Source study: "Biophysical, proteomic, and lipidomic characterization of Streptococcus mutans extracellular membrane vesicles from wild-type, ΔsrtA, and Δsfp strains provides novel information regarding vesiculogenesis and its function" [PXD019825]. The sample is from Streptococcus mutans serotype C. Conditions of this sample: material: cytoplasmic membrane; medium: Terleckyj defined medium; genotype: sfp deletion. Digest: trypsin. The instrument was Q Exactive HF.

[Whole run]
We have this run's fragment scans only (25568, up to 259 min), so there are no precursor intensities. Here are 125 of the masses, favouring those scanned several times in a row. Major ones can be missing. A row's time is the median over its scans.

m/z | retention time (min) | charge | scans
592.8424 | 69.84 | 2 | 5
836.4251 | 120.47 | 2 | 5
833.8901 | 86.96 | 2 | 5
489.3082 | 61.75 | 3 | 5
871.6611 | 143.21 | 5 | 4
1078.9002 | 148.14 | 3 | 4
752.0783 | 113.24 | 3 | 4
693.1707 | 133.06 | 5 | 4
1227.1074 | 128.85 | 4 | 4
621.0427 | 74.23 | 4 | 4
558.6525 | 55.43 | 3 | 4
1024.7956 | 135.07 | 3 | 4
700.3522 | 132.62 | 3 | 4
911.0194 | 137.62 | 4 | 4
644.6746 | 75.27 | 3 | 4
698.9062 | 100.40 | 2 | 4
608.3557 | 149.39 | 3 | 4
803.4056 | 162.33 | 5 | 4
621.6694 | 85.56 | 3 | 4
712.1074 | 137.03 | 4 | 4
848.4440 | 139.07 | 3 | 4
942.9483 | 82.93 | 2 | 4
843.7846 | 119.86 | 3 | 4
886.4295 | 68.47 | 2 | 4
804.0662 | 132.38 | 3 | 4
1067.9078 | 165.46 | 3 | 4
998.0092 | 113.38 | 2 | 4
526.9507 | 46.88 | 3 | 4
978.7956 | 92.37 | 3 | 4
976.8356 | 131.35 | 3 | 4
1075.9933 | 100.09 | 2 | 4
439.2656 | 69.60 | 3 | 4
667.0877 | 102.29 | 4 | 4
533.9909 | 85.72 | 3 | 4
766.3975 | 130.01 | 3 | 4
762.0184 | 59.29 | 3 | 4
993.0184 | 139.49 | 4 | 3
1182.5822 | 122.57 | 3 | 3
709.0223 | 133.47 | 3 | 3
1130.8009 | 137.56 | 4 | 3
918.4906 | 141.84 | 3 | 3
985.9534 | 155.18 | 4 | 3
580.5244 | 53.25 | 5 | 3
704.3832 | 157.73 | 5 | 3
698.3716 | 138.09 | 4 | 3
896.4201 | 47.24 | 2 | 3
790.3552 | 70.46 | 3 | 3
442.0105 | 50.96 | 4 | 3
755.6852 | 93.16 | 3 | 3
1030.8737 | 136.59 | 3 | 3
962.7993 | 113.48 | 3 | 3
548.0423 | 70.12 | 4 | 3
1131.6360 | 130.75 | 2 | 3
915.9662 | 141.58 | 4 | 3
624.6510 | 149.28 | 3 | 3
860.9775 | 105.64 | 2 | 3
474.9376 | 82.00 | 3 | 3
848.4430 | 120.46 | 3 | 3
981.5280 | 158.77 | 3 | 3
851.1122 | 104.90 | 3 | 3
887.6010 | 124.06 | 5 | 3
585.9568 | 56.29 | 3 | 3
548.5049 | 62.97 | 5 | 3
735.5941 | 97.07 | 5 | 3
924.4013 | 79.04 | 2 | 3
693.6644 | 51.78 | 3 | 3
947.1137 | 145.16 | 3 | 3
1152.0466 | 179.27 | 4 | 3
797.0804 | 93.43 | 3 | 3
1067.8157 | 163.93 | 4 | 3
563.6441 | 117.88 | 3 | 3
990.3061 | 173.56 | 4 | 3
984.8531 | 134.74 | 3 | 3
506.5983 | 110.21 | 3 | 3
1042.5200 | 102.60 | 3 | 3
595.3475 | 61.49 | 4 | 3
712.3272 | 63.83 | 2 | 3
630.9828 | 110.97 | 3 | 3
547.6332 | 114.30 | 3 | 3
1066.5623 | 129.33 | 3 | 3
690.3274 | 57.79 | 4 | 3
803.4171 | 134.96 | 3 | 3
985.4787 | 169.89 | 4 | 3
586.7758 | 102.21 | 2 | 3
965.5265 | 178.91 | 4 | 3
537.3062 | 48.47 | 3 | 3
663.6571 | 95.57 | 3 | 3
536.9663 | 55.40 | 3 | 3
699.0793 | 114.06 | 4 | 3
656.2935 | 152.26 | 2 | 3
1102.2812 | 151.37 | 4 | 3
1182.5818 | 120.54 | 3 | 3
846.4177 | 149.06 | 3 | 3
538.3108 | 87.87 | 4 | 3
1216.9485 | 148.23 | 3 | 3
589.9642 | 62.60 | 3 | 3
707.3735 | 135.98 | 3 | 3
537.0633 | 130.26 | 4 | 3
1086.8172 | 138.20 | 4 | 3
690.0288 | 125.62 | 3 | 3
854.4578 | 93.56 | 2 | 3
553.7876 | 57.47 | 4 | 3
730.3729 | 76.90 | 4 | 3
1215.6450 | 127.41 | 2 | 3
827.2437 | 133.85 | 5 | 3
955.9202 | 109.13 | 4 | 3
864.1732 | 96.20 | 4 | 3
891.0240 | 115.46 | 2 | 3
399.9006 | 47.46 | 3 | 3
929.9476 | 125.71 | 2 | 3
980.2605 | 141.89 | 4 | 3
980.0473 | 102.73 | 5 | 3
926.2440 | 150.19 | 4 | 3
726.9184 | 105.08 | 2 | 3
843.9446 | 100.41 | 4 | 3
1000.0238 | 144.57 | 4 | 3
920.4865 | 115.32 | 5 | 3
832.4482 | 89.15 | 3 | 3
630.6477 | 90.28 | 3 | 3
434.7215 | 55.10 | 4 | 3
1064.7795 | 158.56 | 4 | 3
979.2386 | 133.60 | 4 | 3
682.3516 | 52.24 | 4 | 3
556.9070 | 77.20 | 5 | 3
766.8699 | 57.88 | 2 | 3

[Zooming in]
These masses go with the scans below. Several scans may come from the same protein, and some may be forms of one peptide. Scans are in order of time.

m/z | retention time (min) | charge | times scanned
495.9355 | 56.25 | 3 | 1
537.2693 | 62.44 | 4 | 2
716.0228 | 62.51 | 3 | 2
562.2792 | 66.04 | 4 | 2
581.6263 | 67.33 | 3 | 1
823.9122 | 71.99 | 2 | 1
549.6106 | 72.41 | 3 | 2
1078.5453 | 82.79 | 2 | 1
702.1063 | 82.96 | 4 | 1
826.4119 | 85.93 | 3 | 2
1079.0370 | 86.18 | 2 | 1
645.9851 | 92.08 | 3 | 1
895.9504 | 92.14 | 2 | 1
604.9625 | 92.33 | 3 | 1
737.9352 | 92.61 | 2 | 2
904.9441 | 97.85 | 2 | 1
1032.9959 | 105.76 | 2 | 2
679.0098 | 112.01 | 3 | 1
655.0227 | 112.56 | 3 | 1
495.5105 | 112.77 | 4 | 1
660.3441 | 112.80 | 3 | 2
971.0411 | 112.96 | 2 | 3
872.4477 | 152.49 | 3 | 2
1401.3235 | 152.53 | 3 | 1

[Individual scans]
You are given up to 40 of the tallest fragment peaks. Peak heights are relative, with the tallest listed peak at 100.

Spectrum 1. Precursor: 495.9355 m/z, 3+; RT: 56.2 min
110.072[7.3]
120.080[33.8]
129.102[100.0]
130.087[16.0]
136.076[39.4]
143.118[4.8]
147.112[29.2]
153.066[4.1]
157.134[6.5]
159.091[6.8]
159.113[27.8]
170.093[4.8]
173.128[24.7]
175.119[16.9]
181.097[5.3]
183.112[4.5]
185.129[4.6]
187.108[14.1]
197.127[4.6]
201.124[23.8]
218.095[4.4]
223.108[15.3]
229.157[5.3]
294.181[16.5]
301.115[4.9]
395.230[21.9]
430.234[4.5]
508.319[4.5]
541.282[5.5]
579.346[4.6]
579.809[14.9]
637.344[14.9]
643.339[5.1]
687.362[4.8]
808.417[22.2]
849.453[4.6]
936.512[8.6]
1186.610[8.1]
Match: ISVSYKNDAITFK (0.99)
Source protein: histidine kinase (SMU_928, Q8DUJ9)
Fragment assignments:
imm(F) 120.080
y1-H2O 129.102
y1-NH3 130.087
imm(Y) 136.076
y1 147.112
AI-CO internal 157.134
SV-CO internal 159.113
a2 173.128
b2-H2O 183.112
AI internal 185.129
SV internal 187.108
b2 201.124
y2 294.181
NDA internal 301.115
y3 395.230
y4 508.319
y9-H2O++ 541.282
y5 579.346
y11++ 643.339
y7 808.417
y8 936.512
y10 1186.610

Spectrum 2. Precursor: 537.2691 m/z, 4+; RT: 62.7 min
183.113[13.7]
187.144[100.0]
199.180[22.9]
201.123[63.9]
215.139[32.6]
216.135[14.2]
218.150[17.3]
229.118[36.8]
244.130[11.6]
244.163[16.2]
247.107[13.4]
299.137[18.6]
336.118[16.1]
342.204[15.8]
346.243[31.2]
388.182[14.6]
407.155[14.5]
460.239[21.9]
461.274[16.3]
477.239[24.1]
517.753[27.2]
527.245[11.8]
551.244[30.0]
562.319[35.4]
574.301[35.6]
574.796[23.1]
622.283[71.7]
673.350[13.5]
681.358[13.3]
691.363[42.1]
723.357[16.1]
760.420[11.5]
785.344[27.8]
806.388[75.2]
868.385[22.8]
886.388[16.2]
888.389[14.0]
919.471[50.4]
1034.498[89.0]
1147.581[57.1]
Match: SKGDYAYTILDLDETDKAK (0.99)
Source protein: D-3-phosphoglycerate dehydrogenase (IGS65_000500, A0AAX1K2S6)
Fragment assignments:
TI-CO internal 187.144
y2-NH3 201.123
TI internal 215.139
b2 216.135
y2 218.150
LD internal 229.118
DK internal 244.130
GDY internal 336.118
ILD internal 342.204
y3 346.243
b4 388.182
GDYA internal 407.155
y8++ 460.239
y4 461.274
y9++ 517.753
b5 551.244
y5 562.319
y10++ 574.301
b6 622.283
y6-H2O 673.350
y12++ 681.358
y6 691.363
b7 785.344
y7 806.388
b8-H2O 868.385
b8 886.388
y8 919.471
y9 1034.498
y10 1147.581

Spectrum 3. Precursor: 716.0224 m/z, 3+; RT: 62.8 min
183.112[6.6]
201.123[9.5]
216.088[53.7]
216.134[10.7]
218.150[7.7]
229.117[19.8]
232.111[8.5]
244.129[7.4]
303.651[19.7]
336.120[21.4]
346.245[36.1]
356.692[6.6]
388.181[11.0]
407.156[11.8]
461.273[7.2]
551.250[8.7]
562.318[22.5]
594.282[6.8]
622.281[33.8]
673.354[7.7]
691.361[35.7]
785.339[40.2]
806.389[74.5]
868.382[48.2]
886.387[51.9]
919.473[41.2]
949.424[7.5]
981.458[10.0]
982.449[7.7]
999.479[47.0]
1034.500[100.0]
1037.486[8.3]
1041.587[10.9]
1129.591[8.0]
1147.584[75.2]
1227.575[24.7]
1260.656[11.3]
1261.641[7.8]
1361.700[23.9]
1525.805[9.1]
The same neutral mass as scan 2, at another charge and at about the same time. The peaks in common include that scan's y3, y4, y5, y6, y7, y8, y9 and y10.
Match: SKGDYAYTILDLDETDKAK (0.99)
Source protein: D-3-phosphoglycerate dehydrogenase (IGS65_000500, A0AAX1K2S6)
Fragment assignments:
y2-NH3 201.123
b2 216.134
y2 218.150
LD internal 229.117
DK internal 244.129
GDY internal 336.120
y3 346.245
b4 388.181
GDYA internal 407.156
y4 461.273
b5 551.250
y5 562.318
b6 622.281
y6-H2O 673.354
y6 691.361
b7 785.339
y7 806.389
b8-H2O 868.382
b8 886.387
y8 919.473
b9-H2O 981.458
b9-NH3 982.449
b9 999.479
y9 1034.500
y10 1147.584
b11 1227.575
y11 1260.656
y12 1361.700

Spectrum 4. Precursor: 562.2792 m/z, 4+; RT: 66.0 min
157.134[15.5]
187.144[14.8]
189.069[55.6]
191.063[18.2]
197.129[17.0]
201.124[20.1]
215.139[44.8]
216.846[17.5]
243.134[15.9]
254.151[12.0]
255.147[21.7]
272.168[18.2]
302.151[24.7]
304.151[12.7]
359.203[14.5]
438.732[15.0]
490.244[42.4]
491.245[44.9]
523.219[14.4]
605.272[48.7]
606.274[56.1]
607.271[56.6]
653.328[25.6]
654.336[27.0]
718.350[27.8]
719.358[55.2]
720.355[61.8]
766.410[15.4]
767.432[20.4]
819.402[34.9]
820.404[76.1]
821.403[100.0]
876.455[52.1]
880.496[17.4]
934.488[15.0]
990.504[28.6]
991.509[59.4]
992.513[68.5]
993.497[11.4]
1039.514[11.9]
Match: NSELKPFYDIYPEKFNNK (0.60)
Source protein: Alpha-1,4 glucan phosphorylase (glgP, A0AAX1K2T9), if the peptide is right
Fragment assignments:
y7++ 438.732
b8++ 490.244
y7 876.455
b16++ 993.497
y8 1039.514
Probably co-isolated: MGLTLDMSPR [z=2] - b2 189.069, b3 302.151, y3 359.203, y5 605.272, y6 718.350, y7 819.402

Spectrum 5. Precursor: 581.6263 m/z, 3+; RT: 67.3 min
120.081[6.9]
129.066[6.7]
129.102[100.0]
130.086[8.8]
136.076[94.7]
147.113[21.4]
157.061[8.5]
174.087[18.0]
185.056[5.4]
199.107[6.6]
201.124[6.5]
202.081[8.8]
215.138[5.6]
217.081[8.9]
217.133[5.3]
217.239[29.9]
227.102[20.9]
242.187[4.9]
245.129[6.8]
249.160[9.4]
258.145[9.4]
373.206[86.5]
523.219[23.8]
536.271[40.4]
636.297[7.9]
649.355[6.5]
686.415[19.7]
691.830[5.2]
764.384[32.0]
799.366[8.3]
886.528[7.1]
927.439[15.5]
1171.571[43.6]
Match: NSELKPFYDIYPEK (0.99)
Source protein: Alpha-1,4 glucan phosphorylase (glgP, A0AAX1K2T9)
Fragment assignments:
imm(F) 120.081
y1-H2O 129.102
y1-NH3 130.086
imm(Y) 136.076
y1 147.113
a2 174.087
b2-NH3 185.056
PE-CO internal 199.107
b2 202.081
SE internal 217.081
PF-CO internal 217.133
PE internal 227.102
LK internal 242.187
PF internal 245.129
y2-H2O 258.145
y3 373.206
PFYD internal 523.219
y4 536.271
PFYDI internal 636.297
y5 649.355
y6 764.384
PFYDIY internal 799.366
y7 927.439
y9 1171.571

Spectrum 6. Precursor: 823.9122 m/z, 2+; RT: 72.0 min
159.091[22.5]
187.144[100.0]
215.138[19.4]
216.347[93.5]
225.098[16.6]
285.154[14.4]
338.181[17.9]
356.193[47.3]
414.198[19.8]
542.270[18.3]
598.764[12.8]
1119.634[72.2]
Match: TIQQYDKDIWHSL (0.90)
Source protein: Alpha-1,4 glucan phosphorylase (glgP, A0AAX1K2T9)
Fragment assignments:
imm(W) 159.091
a2 187.144
b2 215.138
HS internal 225.098
y3-H2O 338.181
y3 356.193
y4 542.270

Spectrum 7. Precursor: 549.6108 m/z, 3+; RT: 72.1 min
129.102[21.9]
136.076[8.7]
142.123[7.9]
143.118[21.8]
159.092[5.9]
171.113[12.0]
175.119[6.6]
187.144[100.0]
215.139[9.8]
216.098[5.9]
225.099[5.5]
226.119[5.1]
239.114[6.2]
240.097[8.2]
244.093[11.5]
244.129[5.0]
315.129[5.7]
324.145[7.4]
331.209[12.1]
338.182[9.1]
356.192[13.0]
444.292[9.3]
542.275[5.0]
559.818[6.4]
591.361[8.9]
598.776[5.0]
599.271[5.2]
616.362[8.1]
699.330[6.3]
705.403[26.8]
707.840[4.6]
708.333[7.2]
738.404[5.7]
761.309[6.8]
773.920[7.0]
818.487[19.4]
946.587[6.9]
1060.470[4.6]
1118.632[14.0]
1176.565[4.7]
Same neutral mass as scan 6, at another charge and at about the same time. Recurring here: that scan's b2, y3 and y4.
Match: TIQQYDKDIWHSL (0.90)
Source protein: Alpha-1,4 glucan phosphorylase (glgP, A0AAX1K2T9)
Fragment assignments:
imm(Y) 136.076
imm(W) 159.092
a2 187.144
b2 215.139
y3-H2O 338.182
y3 356.192
y4 542.275
y11-H2O++ 707.840
y11-NH3++ 708.333
y9 1176.565
Probably co-isolated: VANELGDKINFLGVR [z=3] - b2 171.113, y1 175.119, y3 331.209, y4 444.292, y5 591.361, b7 699.330, y6 705.403, y7 818.487, y8 946.587, y10 1118.632

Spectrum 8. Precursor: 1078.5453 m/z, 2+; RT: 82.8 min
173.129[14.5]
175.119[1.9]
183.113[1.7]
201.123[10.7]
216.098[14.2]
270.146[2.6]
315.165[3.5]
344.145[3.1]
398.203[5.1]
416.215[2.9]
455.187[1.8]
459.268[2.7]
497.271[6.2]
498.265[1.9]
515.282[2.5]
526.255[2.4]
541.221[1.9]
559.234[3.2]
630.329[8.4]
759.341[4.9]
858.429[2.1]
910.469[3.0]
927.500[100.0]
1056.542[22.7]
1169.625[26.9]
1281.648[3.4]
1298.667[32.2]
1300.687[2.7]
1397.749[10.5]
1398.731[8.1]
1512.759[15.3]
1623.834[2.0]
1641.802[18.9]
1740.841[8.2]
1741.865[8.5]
Match: SISQVEDVELEPSLGNGGLGR (0.99)
Source protein: Alpha-1,4 glucan phosphorylase (glgP, A0AAX1K2T9)
Fragment assignments:
a2 173.129
y1 175.119
b2-H2O 183.113
b2 201.123
SQ internal 216.098
b3-H2O 270.146
SQV internal 315.165
VED internal 344.145
b4-H2O 398.203
b4 416.215
y5 459.268
b5-H2O 497.271
b5 515.282
y7 630.329
y10-NH3 910.469
y10 927.500
y11 1056.542
y12 1169.625
y13-NH3 1281.648
y13 1298.667
y14 1397.749
y15 1512.759
y16 1641.802

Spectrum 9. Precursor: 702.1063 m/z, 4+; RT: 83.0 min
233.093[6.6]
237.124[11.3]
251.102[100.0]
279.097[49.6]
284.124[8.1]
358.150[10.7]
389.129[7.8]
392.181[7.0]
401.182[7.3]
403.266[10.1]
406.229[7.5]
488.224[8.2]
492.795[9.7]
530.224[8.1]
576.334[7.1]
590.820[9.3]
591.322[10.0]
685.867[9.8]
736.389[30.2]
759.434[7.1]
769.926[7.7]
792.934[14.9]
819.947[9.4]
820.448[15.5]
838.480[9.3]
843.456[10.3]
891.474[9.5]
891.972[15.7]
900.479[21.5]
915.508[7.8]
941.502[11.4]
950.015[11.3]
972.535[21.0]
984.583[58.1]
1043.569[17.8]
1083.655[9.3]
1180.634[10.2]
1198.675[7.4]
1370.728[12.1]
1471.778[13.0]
Match: DYISANGWVNTLTGDDVPKQVEAGKK (0.99)
Source protein: D-3-phosphoglycerate dehydrogenase (IGS65_000500, A0AAX1K2S6)
Fragment assignments:
a2 251.102
b2 279.097
NGW internal 358.150
TGDD internal 389.129
b3 392.181
y4 403.266
y9++ 492.795
y13++ 685.867
y14++ 736.389
y7 759.434
y15++ 792.934
y16++ 843.456
y17-H2O++ 891.474
y17-NH3++ 891.972
y17++ 900.479
y18-NH3++ 941.502
y18++ 950.015
y9 984.583
y10 1083.655
y11 1198.675
y13 1370.728
y14 1471.778

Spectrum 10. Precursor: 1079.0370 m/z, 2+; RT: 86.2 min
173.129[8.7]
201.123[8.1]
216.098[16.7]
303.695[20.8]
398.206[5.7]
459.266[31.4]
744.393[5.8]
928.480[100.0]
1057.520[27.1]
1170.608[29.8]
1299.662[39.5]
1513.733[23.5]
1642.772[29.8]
Relative to scan 8, this peptide measures about 0.98 Da heavier. The peaks in common include scan 8's b2 and y5. Moved by the same mass: that scan's y10 to 928.480, y11 to 1057.520, y12 to 1170.608, y13 to 1299.662, y15 to 1513.733.
Match: SISQVEDVELEPSLGN(+0.98)GGLGR (0.90)
Source protein: Alpha-1,4 glucan phosphorylase (glgP, A0AAX1K2T9)
Fragment assignments:
a2 173.129
b2 201.123
SQ internal 216.098
b4-H2O 398.206
y5 459.266
y8 744.393
y10 928.480
y11 1057.520
y12 1170.608
y13 1299.662
y15 1513.733
y16 1642.772

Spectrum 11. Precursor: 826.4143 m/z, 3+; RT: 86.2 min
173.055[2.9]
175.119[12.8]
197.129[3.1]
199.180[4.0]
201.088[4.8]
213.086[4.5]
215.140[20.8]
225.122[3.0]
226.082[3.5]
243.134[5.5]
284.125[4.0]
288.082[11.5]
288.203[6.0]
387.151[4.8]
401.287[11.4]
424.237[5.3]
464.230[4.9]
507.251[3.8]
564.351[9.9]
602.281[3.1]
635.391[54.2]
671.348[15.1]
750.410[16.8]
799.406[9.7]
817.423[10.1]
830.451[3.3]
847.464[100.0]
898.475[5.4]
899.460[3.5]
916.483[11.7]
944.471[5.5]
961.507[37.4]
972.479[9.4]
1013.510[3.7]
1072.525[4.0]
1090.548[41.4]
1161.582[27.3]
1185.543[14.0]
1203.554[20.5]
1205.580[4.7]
Match: ELGNKFQVDGDLAENPDAYIIR (0.99)
Source protein: D-3-phosphoglycerate dehydrogenase (IGS65_000500, A0AAX1K2S6)
Fragment assignments:
DG internal 173.055
y1 175.119
AE internal 201.088
PD internal 213.086
a2 215.140
b2-H2O 225.122
b2 243.134
PDA internal 284.125
DGD internal 288.082
y2 288.203
VDGD internal 387.151
y3 401.287
y7++ 424.237
b9-H2O++ 507.251
y4 564.351
b11++ 602.281
y5 635.391
b6-H2O 671.348
y6 750.410
b7-H2O 799.406
b7 817.423
y7-NH3 830.451
y7 847.464
b8-H2O 898.475
b8-NH3 899.460
b8 916.483
y8-NH3 944.471
y8 961.507
b9-H2O 1013.510
y9-H2O 1072.525
y9 1090.548
y10 1161.582
b11-H2O 1185.543
b11 1203.554

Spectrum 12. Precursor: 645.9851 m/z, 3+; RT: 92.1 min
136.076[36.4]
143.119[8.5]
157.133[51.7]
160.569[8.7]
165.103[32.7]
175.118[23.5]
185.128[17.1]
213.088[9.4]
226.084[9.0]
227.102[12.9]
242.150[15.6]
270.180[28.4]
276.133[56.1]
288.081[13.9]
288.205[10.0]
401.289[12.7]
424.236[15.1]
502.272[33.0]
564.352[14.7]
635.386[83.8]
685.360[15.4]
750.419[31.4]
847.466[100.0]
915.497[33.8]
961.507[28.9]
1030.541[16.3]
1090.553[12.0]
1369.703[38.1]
Compared with scan 11, the neutral mass is about 541.29 Da lighter. Recurring here: scan 11's y3, y4, y5, y6, y7, y7++, y8 and y9. Moved by the same mass: that scan's b7 to 276.133 (b2 here).
Match: FQVDGDLAENPDAYIIR (0.99)
Source protein: D-3-phosphoglycerate dehydrogenase (IGS65_000500, A0AAX1K2S6)
Fragment assignments:
imm(Y) 136.076
LA-CO internal 157.133
y1 175.118
LA internal 185.128
PD internal 213.088
b2 276.133
DGD internal 288.081
y2 288.205
y3 401.289
y7++ 424.236
y4 564.352
y5 635.386
y6 750.419
y7 847.466
y8 961.507
y9 1090.553

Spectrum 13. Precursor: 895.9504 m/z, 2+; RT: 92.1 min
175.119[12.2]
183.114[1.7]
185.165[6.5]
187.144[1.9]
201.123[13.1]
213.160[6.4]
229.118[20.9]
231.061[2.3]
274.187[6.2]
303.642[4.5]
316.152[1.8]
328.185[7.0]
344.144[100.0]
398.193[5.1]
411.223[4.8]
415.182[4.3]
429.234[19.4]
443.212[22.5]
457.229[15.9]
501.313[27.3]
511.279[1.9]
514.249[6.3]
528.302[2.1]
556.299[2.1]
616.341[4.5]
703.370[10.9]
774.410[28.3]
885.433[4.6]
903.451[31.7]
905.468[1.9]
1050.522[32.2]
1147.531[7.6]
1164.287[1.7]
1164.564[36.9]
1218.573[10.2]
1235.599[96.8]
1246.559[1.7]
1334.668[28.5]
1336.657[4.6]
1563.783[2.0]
Match: IDDLVANFEASDNIVR (0.99)
Source protein: D-3-phosphoglycerate dehydrogenase (IGS65_000500, A0AAX1K2S6)
Fragment assignments:
y1 175.119
LV-CO internal 185.165
a2 201.123
LV internal 213.160
b2 229.118
DD internal 231.061
y2 274.187
a3 316.152
DLV internal 328.185
b3 344.144
a4 429.234
DDLV internal 443.212
b4 457.229
y4 501.313
a5 528.302
b5 556.299
y5 616.341
y6 703.370
y7 774.410
y8-H2O 885.433
y8 903.451
y9 1050.522
y10-NH3 1147.531
y10 1164.564
y11-NH3 1218.573
y11 1235.599
y12 1334.668

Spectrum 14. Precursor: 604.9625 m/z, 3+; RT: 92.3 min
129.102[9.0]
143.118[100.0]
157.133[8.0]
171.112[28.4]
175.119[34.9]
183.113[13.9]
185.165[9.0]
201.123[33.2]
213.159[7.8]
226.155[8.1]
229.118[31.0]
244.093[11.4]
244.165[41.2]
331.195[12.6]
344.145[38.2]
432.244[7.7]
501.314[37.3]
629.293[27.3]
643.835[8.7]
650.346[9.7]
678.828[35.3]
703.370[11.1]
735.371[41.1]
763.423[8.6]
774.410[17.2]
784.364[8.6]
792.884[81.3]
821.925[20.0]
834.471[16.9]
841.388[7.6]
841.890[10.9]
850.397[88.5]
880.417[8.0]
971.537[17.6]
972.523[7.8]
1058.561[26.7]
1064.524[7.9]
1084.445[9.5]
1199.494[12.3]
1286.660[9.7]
Relative to scan 13, this peptide measures about 21.98 Da heavier. Recurring here: that scan's b2, b3, y1, y4, y6 and y7.
Match: IDDLVANFEASDNIVR plus a sodium ion in place of a proton (+21.982 Da), site not determined (0.90)
Source protein: D-3-phosphoglycerate dehydrogenase (IGS65_000500, A0AAX1K2S6)
Fragment assignments:
VA-CO internal 143.118
VA internal 171.112
y1 175.119
LV-CO internal 185.165
a2 201.123
LV internal 213.159
b2 229.118
b3 344.145
y4 501.314
y11++ 629.293
y12++ 678.828
y6 703.370
y13++ 735.371
y7 774.410
y14-NH3++ 784.364
y14++ 792.884
y15-H2O++ 841.388
y15-NH3++ 841.890
y15++ 850.397

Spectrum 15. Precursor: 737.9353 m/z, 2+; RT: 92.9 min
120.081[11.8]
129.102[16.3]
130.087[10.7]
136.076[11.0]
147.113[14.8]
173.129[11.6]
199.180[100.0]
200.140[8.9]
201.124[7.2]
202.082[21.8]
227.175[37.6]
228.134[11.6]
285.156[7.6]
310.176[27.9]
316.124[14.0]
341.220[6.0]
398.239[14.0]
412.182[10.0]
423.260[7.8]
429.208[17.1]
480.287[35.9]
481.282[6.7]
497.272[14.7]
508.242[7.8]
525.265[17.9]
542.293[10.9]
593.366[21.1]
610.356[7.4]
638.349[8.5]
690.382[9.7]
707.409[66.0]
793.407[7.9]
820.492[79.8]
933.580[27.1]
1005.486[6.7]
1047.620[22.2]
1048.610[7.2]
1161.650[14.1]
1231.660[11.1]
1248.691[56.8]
Match: LLSNNLINLGLYK (0.99)
Source protein: Alpha-1,4 glucan phosphorylase (glgP, A0AAX1K2T9)
Fragment assignments:
y1-H2O 129.102
y1-NH3 130.087
imm(Y) 136.076
y1 147.113
LS-CO internal 173.129
a2 199.180
NL-CO internal 200.140
LS internal 201.124
SN internal 202.082
b2 227.175
NL internal 228.134
NLG internal 285.156
y2 310.176
SNN internal 316.124
NLI internal 341.220
INLG internal 398.239
y3 423.260
LSNN internal 429.208
y4 480.287
b5-NH3 525.265
b5 542.293
y5 593.366
b6-NH3 638.349
y6-NH3 690.382
y6 707.409
y7 820.492
y8 933.580
y9 1047.620
y11-NH3 1231.660
y11 1248.691

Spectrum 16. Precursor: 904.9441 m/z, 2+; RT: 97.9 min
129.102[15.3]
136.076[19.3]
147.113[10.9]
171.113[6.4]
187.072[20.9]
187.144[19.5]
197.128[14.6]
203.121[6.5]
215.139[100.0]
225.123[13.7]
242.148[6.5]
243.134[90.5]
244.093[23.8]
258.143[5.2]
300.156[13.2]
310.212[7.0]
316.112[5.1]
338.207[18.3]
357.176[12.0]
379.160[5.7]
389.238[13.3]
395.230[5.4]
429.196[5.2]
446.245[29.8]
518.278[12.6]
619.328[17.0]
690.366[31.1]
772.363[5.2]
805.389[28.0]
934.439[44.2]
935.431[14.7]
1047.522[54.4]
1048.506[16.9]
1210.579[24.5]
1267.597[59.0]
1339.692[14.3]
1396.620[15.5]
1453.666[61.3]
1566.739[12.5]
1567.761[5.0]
Match: ELIGEGYLEDATELEK (0.99)
Source protein: Alpha-1,4 glucan phosphorylase (glgP, A0AAX1K2T9)
Fragment assignments:
y1-H2O 129.102
imm(Y) 136.076
y1 147.113
IG internal 171.113
GE internal 187.072
a2 215.139
b2-H2O 225.123
b2 243.134
GEG internal 244.093
y2-H2O 258.143
IGE internal 300.156
EDA internal 316.112
b3-H2O 338.207
IGEG internal 357.176
y3 389.238
b4-H2O 395.230
LEDA internal 429.196
y4 518.278
y5 619.328
y6 690.366
y7 805.389
y8 934.439
y9 1047.522
y10 1210.579
y11 1267.597
y13 1453.666
y14 1566.739

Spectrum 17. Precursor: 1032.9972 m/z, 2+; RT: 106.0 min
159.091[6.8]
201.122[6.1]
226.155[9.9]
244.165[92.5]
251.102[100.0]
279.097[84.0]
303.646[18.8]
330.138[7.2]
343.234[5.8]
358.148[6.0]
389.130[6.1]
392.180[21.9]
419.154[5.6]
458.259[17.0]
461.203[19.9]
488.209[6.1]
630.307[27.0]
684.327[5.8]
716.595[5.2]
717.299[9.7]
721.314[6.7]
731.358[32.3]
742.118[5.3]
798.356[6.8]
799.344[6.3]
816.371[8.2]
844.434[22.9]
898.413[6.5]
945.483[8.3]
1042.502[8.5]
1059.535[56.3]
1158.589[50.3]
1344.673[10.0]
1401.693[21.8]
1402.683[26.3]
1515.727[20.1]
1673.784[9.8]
Relative to scan 9, this peptide measures about 740.42 Da lighter. Shared peaks include that scan's b2 and b3. Moved by the same mass: scan 9's y9 to 244.165 (y2 here), y10 to 343.234 (y3 here), y11 to 458.259 (y4 here), y13 to 630.307 (y6 here), y14 to 731.358 (y7 here).
Match: DYISANGWVNTLTGDDVPK (0.99)
Source protein: D-3-phosphoglycerate dehydrogenase (IGS65_000500, A0AAX1K2S6)
Fragment assignments:
imm(W) 159.091
IS internal 201.122
y2-H2O 226.155
y2 244.165
a2 251.102
b2 279.097
SANG internal 330.138
y3 343.234
NGW internal 358.148
TGDD internal 389.130
b3 392.180
y4 458.259
b4-H2O 461.203
y6 630.307
b7 721.314
y7 731.358
y8 844.434
y9 945.483
y10-NH3 1042.502
y10 1059.535
y11 1158.589
y12 1344.673
y13 1401.693
y14 1515.727
y16 1673.784

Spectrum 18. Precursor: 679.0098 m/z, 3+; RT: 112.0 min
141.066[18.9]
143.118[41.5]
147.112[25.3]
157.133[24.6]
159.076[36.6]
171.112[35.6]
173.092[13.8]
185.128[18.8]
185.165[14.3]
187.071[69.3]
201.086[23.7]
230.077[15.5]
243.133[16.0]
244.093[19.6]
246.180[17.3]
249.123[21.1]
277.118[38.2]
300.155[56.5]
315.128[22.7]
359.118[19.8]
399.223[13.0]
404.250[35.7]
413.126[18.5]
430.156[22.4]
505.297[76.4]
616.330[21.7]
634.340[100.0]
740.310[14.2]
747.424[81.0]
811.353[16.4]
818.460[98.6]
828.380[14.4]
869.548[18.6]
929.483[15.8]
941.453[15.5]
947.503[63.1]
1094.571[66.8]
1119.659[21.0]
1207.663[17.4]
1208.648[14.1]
Match: GELVDNEALFEALETGTVK (0.99)
Source protein: D-3-phosphoglycerate dehydrogenase (IGS65_000500, A0AAX1K2S6)
Fragment assignments:
y1 147.112
AL-CO internal 157.133
a2 159.076
EA-CO internal 173.092
AL internal 185.128
b2 187.071
EA internal 201.086
DN internal 230.077
EL internal 243.133
NE internal 244.093
y2 246.180
FE-CO internal 249.123
FE internal 277.118
b3 300.155
NEA internal 315.128
DNE internal 359.118
b4 399.223
y4 404.250
DNEA internal 430.156
y5 505.297
y6-H2O 616.330
y6 634.340
b7-NH3 740.310
y7 747.424
b8-NH3 811.353
y8 818.460
b8 828.380
b9 941.453
y9 947.503
y10 1094.571
y11 1207.663

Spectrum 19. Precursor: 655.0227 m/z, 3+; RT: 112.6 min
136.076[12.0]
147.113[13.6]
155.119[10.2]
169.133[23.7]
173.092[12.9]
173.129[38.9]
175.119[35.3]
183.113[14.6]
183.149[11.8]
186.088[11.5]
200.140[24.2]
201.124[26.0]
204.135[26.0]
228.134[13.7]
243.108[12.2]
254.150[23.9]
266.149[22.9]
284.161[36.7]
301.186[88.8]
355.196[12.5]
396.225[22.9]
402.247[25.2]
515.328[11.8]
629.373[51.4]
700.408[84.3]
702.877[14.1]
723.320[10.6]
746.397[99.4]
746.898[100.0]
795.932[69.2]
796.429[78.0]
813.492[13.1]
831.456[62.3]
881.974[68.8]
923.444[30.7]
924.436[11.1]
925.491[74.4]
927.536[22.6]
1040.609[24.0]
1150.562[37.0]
Match: LSTAVSNLDINIANILNR with a sodium ion in place of a proton (+21.982 Da); the site is not settled (0.90)
Source protein: D-3-phosphoglycerate dehydrogenase (IGS65_000500, A0AAX1K2S6)
Fragment assignments:
TA internal 173.092
a2 173.129
y1 175.119
b2-H2O 183.113
AN internal 186.088
NL-CO internal 200.140
b2 201.124
NL internal 228.134
b3-H2O 284.161
b4-H2O 355.196
y3 402.247
y4 515.328
y5 629.373
y6 700.408
y12++ 702.877
y13++ 746.397
y13++ isotope 746.898
y14++ 795.932
y14++ isotope 796.429
y7 813.492
y15++ 831.456
y16++ 881.974
b9 923.444
y17++ 925.491
y8 927.536
y9 1040.609
b11 1150.562

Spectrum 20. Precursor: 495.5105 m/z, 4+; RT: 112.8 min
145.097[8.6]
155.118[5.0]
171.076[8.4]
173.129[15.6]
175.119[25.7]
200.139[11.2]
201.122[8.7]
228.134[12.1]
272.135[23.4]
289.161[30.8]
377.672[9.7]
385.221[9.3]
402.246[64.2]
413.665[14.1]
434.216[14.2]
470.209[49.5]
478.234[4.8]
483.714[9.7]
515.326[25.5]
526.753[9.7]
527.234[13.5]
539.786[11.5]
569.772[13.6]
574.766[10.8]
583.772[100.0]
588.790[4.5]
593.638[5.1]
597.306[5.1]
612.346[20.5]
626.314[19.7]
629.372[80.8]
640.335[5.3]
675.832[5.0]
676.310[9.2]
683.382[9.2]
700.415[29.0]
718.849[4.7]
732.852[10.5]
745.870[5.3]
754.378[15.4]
Compared with scan 19, this peptide measures about 15.97 Da heavier. Recurring here: scan 19's b2, y1, y3, y4, y5 and y6. Moved by the same mass, divided by the ion's charge: that scan's y13++ to 754.378.
Match: LSTAVSNLDINIANILNR with a calcium ion in place of two protons (+37.947 Da) (unlocalised) (0.90)
Source protein: D-3-phosphoglycerate dehydrogenase (IGS65_000500, A0AAX1K2S6)
Fragment assignments:
a2 173.129
y1 175.119
NL-CO internal 200.139
b2 201.122
NL internal 228.134
y2-NH3 272.135
y2 289.161
y3-NH3 385.221
y3 402.246
y4 515.326
y10-NH3++ 588.790
y10++ 597.306
y5-NH3 612.346
y5 629.372
y6-NH3 683.382
y6 700.415
y13-NH3++ 745.870
y13++ 754.378

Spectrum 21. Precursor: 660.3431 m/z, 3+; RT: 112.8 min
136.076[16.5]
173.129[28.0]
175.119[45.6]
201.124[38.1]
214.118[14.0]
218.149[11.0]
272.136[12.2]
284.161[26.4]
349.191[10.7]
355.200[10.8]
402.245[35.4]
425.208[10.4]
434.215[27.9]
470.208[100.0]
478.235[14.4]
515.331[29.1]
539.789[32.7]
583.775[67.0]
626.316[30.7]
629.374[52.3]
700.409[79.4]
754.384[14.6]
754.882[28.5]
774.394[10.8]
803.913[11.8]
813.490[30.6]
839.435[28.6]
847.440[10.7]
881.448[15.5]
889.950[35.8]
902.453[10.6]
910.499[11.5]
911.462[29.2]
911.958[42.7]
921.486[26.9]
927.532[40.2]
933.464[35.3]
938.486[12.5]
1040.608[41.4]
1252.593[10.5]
Same neutral mass as scan 20, in a different charge state and at about the same time. Recurring here: that scan's b2, y1, y3, y4, y5, y6 and y13++.
Match: LSTAVSNLDINIANILNR with a calcium ion in place of two protons (+37.947 Da) (unlocalised) (0.90)
Source protein: D-3-phosphoglycerate dehydrogenase (IGS65_000500, A0AAX1K2S6)
Fragment assignments:
a2 173.129
y1 175.119
b2 201.124
y2-NH3 272.136
b3-H2O 284.161
b4-H2O 355.200
y3 402.245
y4 515.331
y5 629.374
y6 700.409
y13++ 754.384
y14++ 803.913
y7 813.490
y15++ 839.435
y16-NH3++ 881.448
y16++ 889.950
y8-NH3 910.499
y8 927.532
y17++ 933.464
y9 1040.608

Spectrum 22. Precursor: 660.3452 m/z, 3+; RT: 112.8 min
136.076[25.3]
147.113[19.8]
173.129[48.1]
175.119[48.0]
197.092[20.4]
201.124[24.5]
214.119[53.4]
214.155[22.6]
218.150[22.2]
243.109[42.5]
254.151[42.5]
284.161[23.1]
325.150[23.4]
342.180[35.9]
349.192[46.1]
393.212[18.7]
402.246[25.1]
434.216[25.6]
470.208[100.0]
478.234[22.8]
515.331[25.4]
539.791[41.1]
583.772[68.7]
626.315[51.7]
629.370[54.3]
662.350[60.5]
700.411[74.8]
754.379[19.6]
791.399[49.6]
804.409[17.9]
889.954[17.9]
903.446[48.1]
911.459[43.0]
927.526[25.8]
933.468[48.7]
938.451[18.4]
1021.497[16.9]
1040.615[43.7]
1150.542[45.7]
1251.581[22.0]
The same neutral mass as scan 20, in a different charge state and at about the same time. Shared peaks include that scan's b2, y1, y3, y4, y5, y6 and y13++.
Match: LSTAVSNLDINIANILNR with a calcium ion in place of two protons (+37.947 Da); the site is not settled (0.90)
Source protein: D-3-phosphoglycerate dehydrogenase (IGS65_000500, A0AAX1K2S6)
Fragment assignments:
a2 173.129
y1 175.119
b2 201.124
b3-H2O 284.161
y3 402.246
y4 515.331
y5 629.370
y6 700.411
y13++ 754.379
y16++ 889.954
y8 927.526
y17++ 933.468
y9 1040.615

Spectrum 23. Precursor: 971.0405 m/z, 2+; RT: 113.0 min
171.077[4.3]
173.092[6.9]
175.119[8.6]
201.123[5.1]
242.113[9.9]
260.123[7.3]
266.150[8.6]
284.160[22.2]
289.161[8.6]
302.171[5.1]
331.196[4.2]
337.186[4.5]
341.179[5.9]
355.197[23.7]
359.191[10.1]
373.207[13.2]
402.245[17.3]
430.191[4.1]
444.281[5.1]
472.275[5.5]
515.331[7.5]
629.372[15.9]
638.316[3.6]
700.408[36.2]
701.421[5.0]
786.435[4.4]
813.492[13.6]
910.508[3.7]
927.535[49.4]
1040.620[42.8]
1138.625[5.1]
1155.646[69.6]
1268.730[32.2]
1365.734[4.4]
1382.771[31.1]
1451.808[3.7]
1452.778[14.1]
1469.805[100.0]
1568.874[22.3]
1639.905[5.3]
Compared with scan 19, this peptide measures about 21.98 Da lighter. Recurring here: that scan's y1, y3, y4, y5, y6, y7, y8 and y9.
Match: LSTAVSNLDINIANILNR (0.99)
Source protein: D-3-phosphoglycerate dehydrogenase (IGS65_000500, A0AAX1K2S6)
Fragment assignments:
TA internal 173.092
y1 175.119
b2 201.123
STA-H2O internal 242.113
STA internal 260.123
b3-H2O 284.160
y2 289.161
b3 302.171
b4-H2O 355.197
STAV internal 359.191
b4 373.207
y3 402.245
SNLD internal 430.191
a5 444.281
b5 472.275
y4 515.331
y5 629.372
y6 700.408
b8 786.435
y7 813.492
y8-NH3 910.508
y8 927.535
y9 1040.620
y10-NH3 1138.625
y10 1155.646
y11 1268.730
y12-NH3 1365.734
y12 1382.771
y13-NH3 1452.778
y13 1469.805
y14 1568.874
y15 1639.905

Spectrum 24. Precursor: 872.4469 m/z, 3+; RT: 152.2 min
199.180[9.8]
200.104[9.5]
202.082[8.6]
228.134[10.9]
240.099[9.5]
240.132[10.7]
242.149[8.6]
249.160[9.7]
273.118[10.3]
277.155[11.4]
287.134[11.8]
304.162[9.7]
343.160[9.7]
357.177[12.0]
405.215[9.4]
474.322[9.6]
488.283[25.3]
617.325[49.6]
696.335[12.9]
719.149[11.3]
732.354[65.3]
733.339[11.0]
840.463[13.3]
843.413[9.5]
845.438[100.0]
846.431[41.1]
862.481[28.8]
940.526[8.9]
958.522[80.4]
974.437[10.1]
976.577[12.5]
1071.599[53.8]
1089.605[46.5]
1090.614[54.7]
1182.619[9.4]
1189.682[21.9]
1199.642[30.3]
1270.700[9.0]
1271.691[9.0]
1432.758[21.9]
Match: IYQQYFMVSNAAQLLIDEALER (0.99)
Source protein: Alpha-1,4 glucan phosphorylase (glgP, A0AAX1K2T9)
Fragment assignments:
AQ internal 200.104
SN internal 202.082
QL internal 242.149
a2 249.160
SNA internal 273.118
b2 277.155
y2-NH3 287.134
y2 304.162
b3 405.215
y4 488.283
y5 617.325
b5 696.335
y6 732.354
b6 843.413
y7 845.438
y8 958.522
b7 974.437
y9 1071.599
y11 1270.700

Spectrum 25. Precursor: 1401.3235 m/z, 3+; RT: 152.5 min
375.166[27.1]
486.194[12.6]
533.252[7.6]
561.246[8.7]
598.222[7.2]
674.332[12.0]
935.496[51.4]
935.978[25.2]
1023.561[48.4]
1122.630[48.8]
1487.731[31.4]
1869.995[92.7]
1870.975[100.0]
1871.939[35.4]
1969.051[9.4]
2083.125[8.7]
Match: DNQQEAEPNYWIEDDSWLVPTAISYDVPFRDFTLK (0.60)
Source protein: Alpha-1,4 glucan phosphorylase (glgP, A0AAX1K2T9), if the peptide is right
Fragment assignments:
PNY internal 375.166
b4 486.194
PNYW internal 561.246
b5-NH3 598.222
PNYWI internal 674.332
y16++ 935.496
y8 1023.561
y9 1122.630
y12 1487.731
y16 1869.995
y17 1969.051

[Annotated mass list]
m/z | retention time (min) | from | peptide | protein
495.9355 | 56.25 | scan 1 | ISVSYKNDAITFK | histidine kinase (Q8DUJ9)
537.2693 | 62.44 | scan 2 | SKGDYAYTILDLDETDKAK | D-3-phosphoglycerate dehydrogenase (A0AAX1K2S6)
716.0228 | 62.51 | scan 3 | SKGDYAYTILDLDETDKAK | D-3-phosphoglycerate dehydrogenase (A0AAX1K2S6)
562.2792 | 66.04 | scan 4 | NSELKPFYDIYPEKFNNK (uncertain) | glgP, if the peptide is right
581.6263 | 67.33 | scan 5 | NSELKPFYDIYPEK | glgP
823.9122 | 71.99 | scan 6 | TIQQYDKDIWHSL | glgP
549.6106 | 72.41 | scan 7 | TIQQYDKDIWHSL | glgP
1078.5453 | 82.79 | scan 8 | SISQVEDVELEPSLGNGGLGR | glgP
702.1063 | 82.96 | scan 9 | DYISANGWVNTLTGDDVPKQVEAGKK | D-3-phosphoglycerate dehydrogenase (A0AAX1K2S6)
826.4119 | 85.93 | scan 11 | ELGNKFQVDGDLAENPDAYIIR | D-3-phosphoglycerate dehydrogenase (A0AAX1K2S6)
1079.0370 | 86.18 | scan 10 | SISQVEDVELEPSLGN(+0.98)GGLGR | glgP
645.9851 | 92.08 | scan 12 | FQVDGDLAENPDAYIIR | D-3-phosphoglycerate dehydrogenase (A0AAX1K2S6)
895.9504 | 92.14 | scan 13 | IDDLVANFEASDNIVR | D-3-phosphoglycerate dehydrogenase (A0AAX1K2S6)
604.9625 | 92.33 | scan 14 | IDDLVANFEASDNIVR and a sodium ion in place of a proton (+21.982 Da), position not fixed by the fragments | D-3-phosphoglycerate dehydrogenase (A0AAX1K2S6)
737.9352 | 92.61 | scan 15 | LLSNNLINLGLYK | glgP
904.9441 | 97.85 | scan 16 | ELIGEGYLEDATELEK | glgP
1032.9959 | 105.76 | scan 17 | DYISANGWVNTLTGDDVPK | D-3-phosphoglycerate dehydrogenase (A0AAX1K2S6)
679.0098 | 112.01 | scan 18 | GELVDNEALFEALETGTVK | D-3-phosphoglycerate dehydrogenase (A0AAX1K2S6)
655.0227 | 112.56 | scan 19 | LSTAVSNLDINIANILNR plus a sodium ion in place of a proton (+21.982 Da), site not determined | D-3-phosphoglycerate dehydrogenase (A0AAX1K2S6)
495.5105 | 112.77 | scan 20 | LSTAVSNLDINIANILNR + a calcium ion in place of two protons (+37.947 Da) (site open) | D-3-phosphoglycerate dehydrogenase (A0AAX1K2S6)
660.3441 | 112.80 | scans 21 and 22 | LSTAVSNLDINIANILNR, carrying a calcium ion in place of two protons (+37.947 Da) at an undetermined site | D-3-phosphoglycerate dehydrogenase (A0AAX1K2S6)
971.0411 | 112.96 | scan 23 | LSTAVSNLDINIANILNR | D-3-phosphoglycerate dehydrogenase (A0AAX1K2S6)
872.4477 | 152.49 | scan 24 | IYQQYFMVSNAAQLLIDEALER | glgP
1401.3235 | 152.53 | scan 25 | DNQQEAEPNYWIEDDSWLVPTAISYDVPFRDFTLK (uncertain) | glgP, if the peptide is right

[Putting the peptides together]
- Scans 2, 3, 9, 11, 12, 13, 14, 17, 18, 19, 20, 21, 22 and 23: 8 peptides of D-3-phosphoglycerate dehydrogenase (IGS65_000500, A0AAX1K2S6). These scans cover residues 18-39, 102-127, 231-249 and 333-385 of its 393 residues.
- Scans 5, 6, 7, 8, 10, 15, 16 and 24: 6 peptides of Alpha-1,4 glucan phosphorylase (glgP, A0AAX1K2T9). These scans cover residues 64-76, 88-108, 241-262, 394-407, 434-449 and 746-758 of its 758 residues. Scans 4 and 25 may belong here too.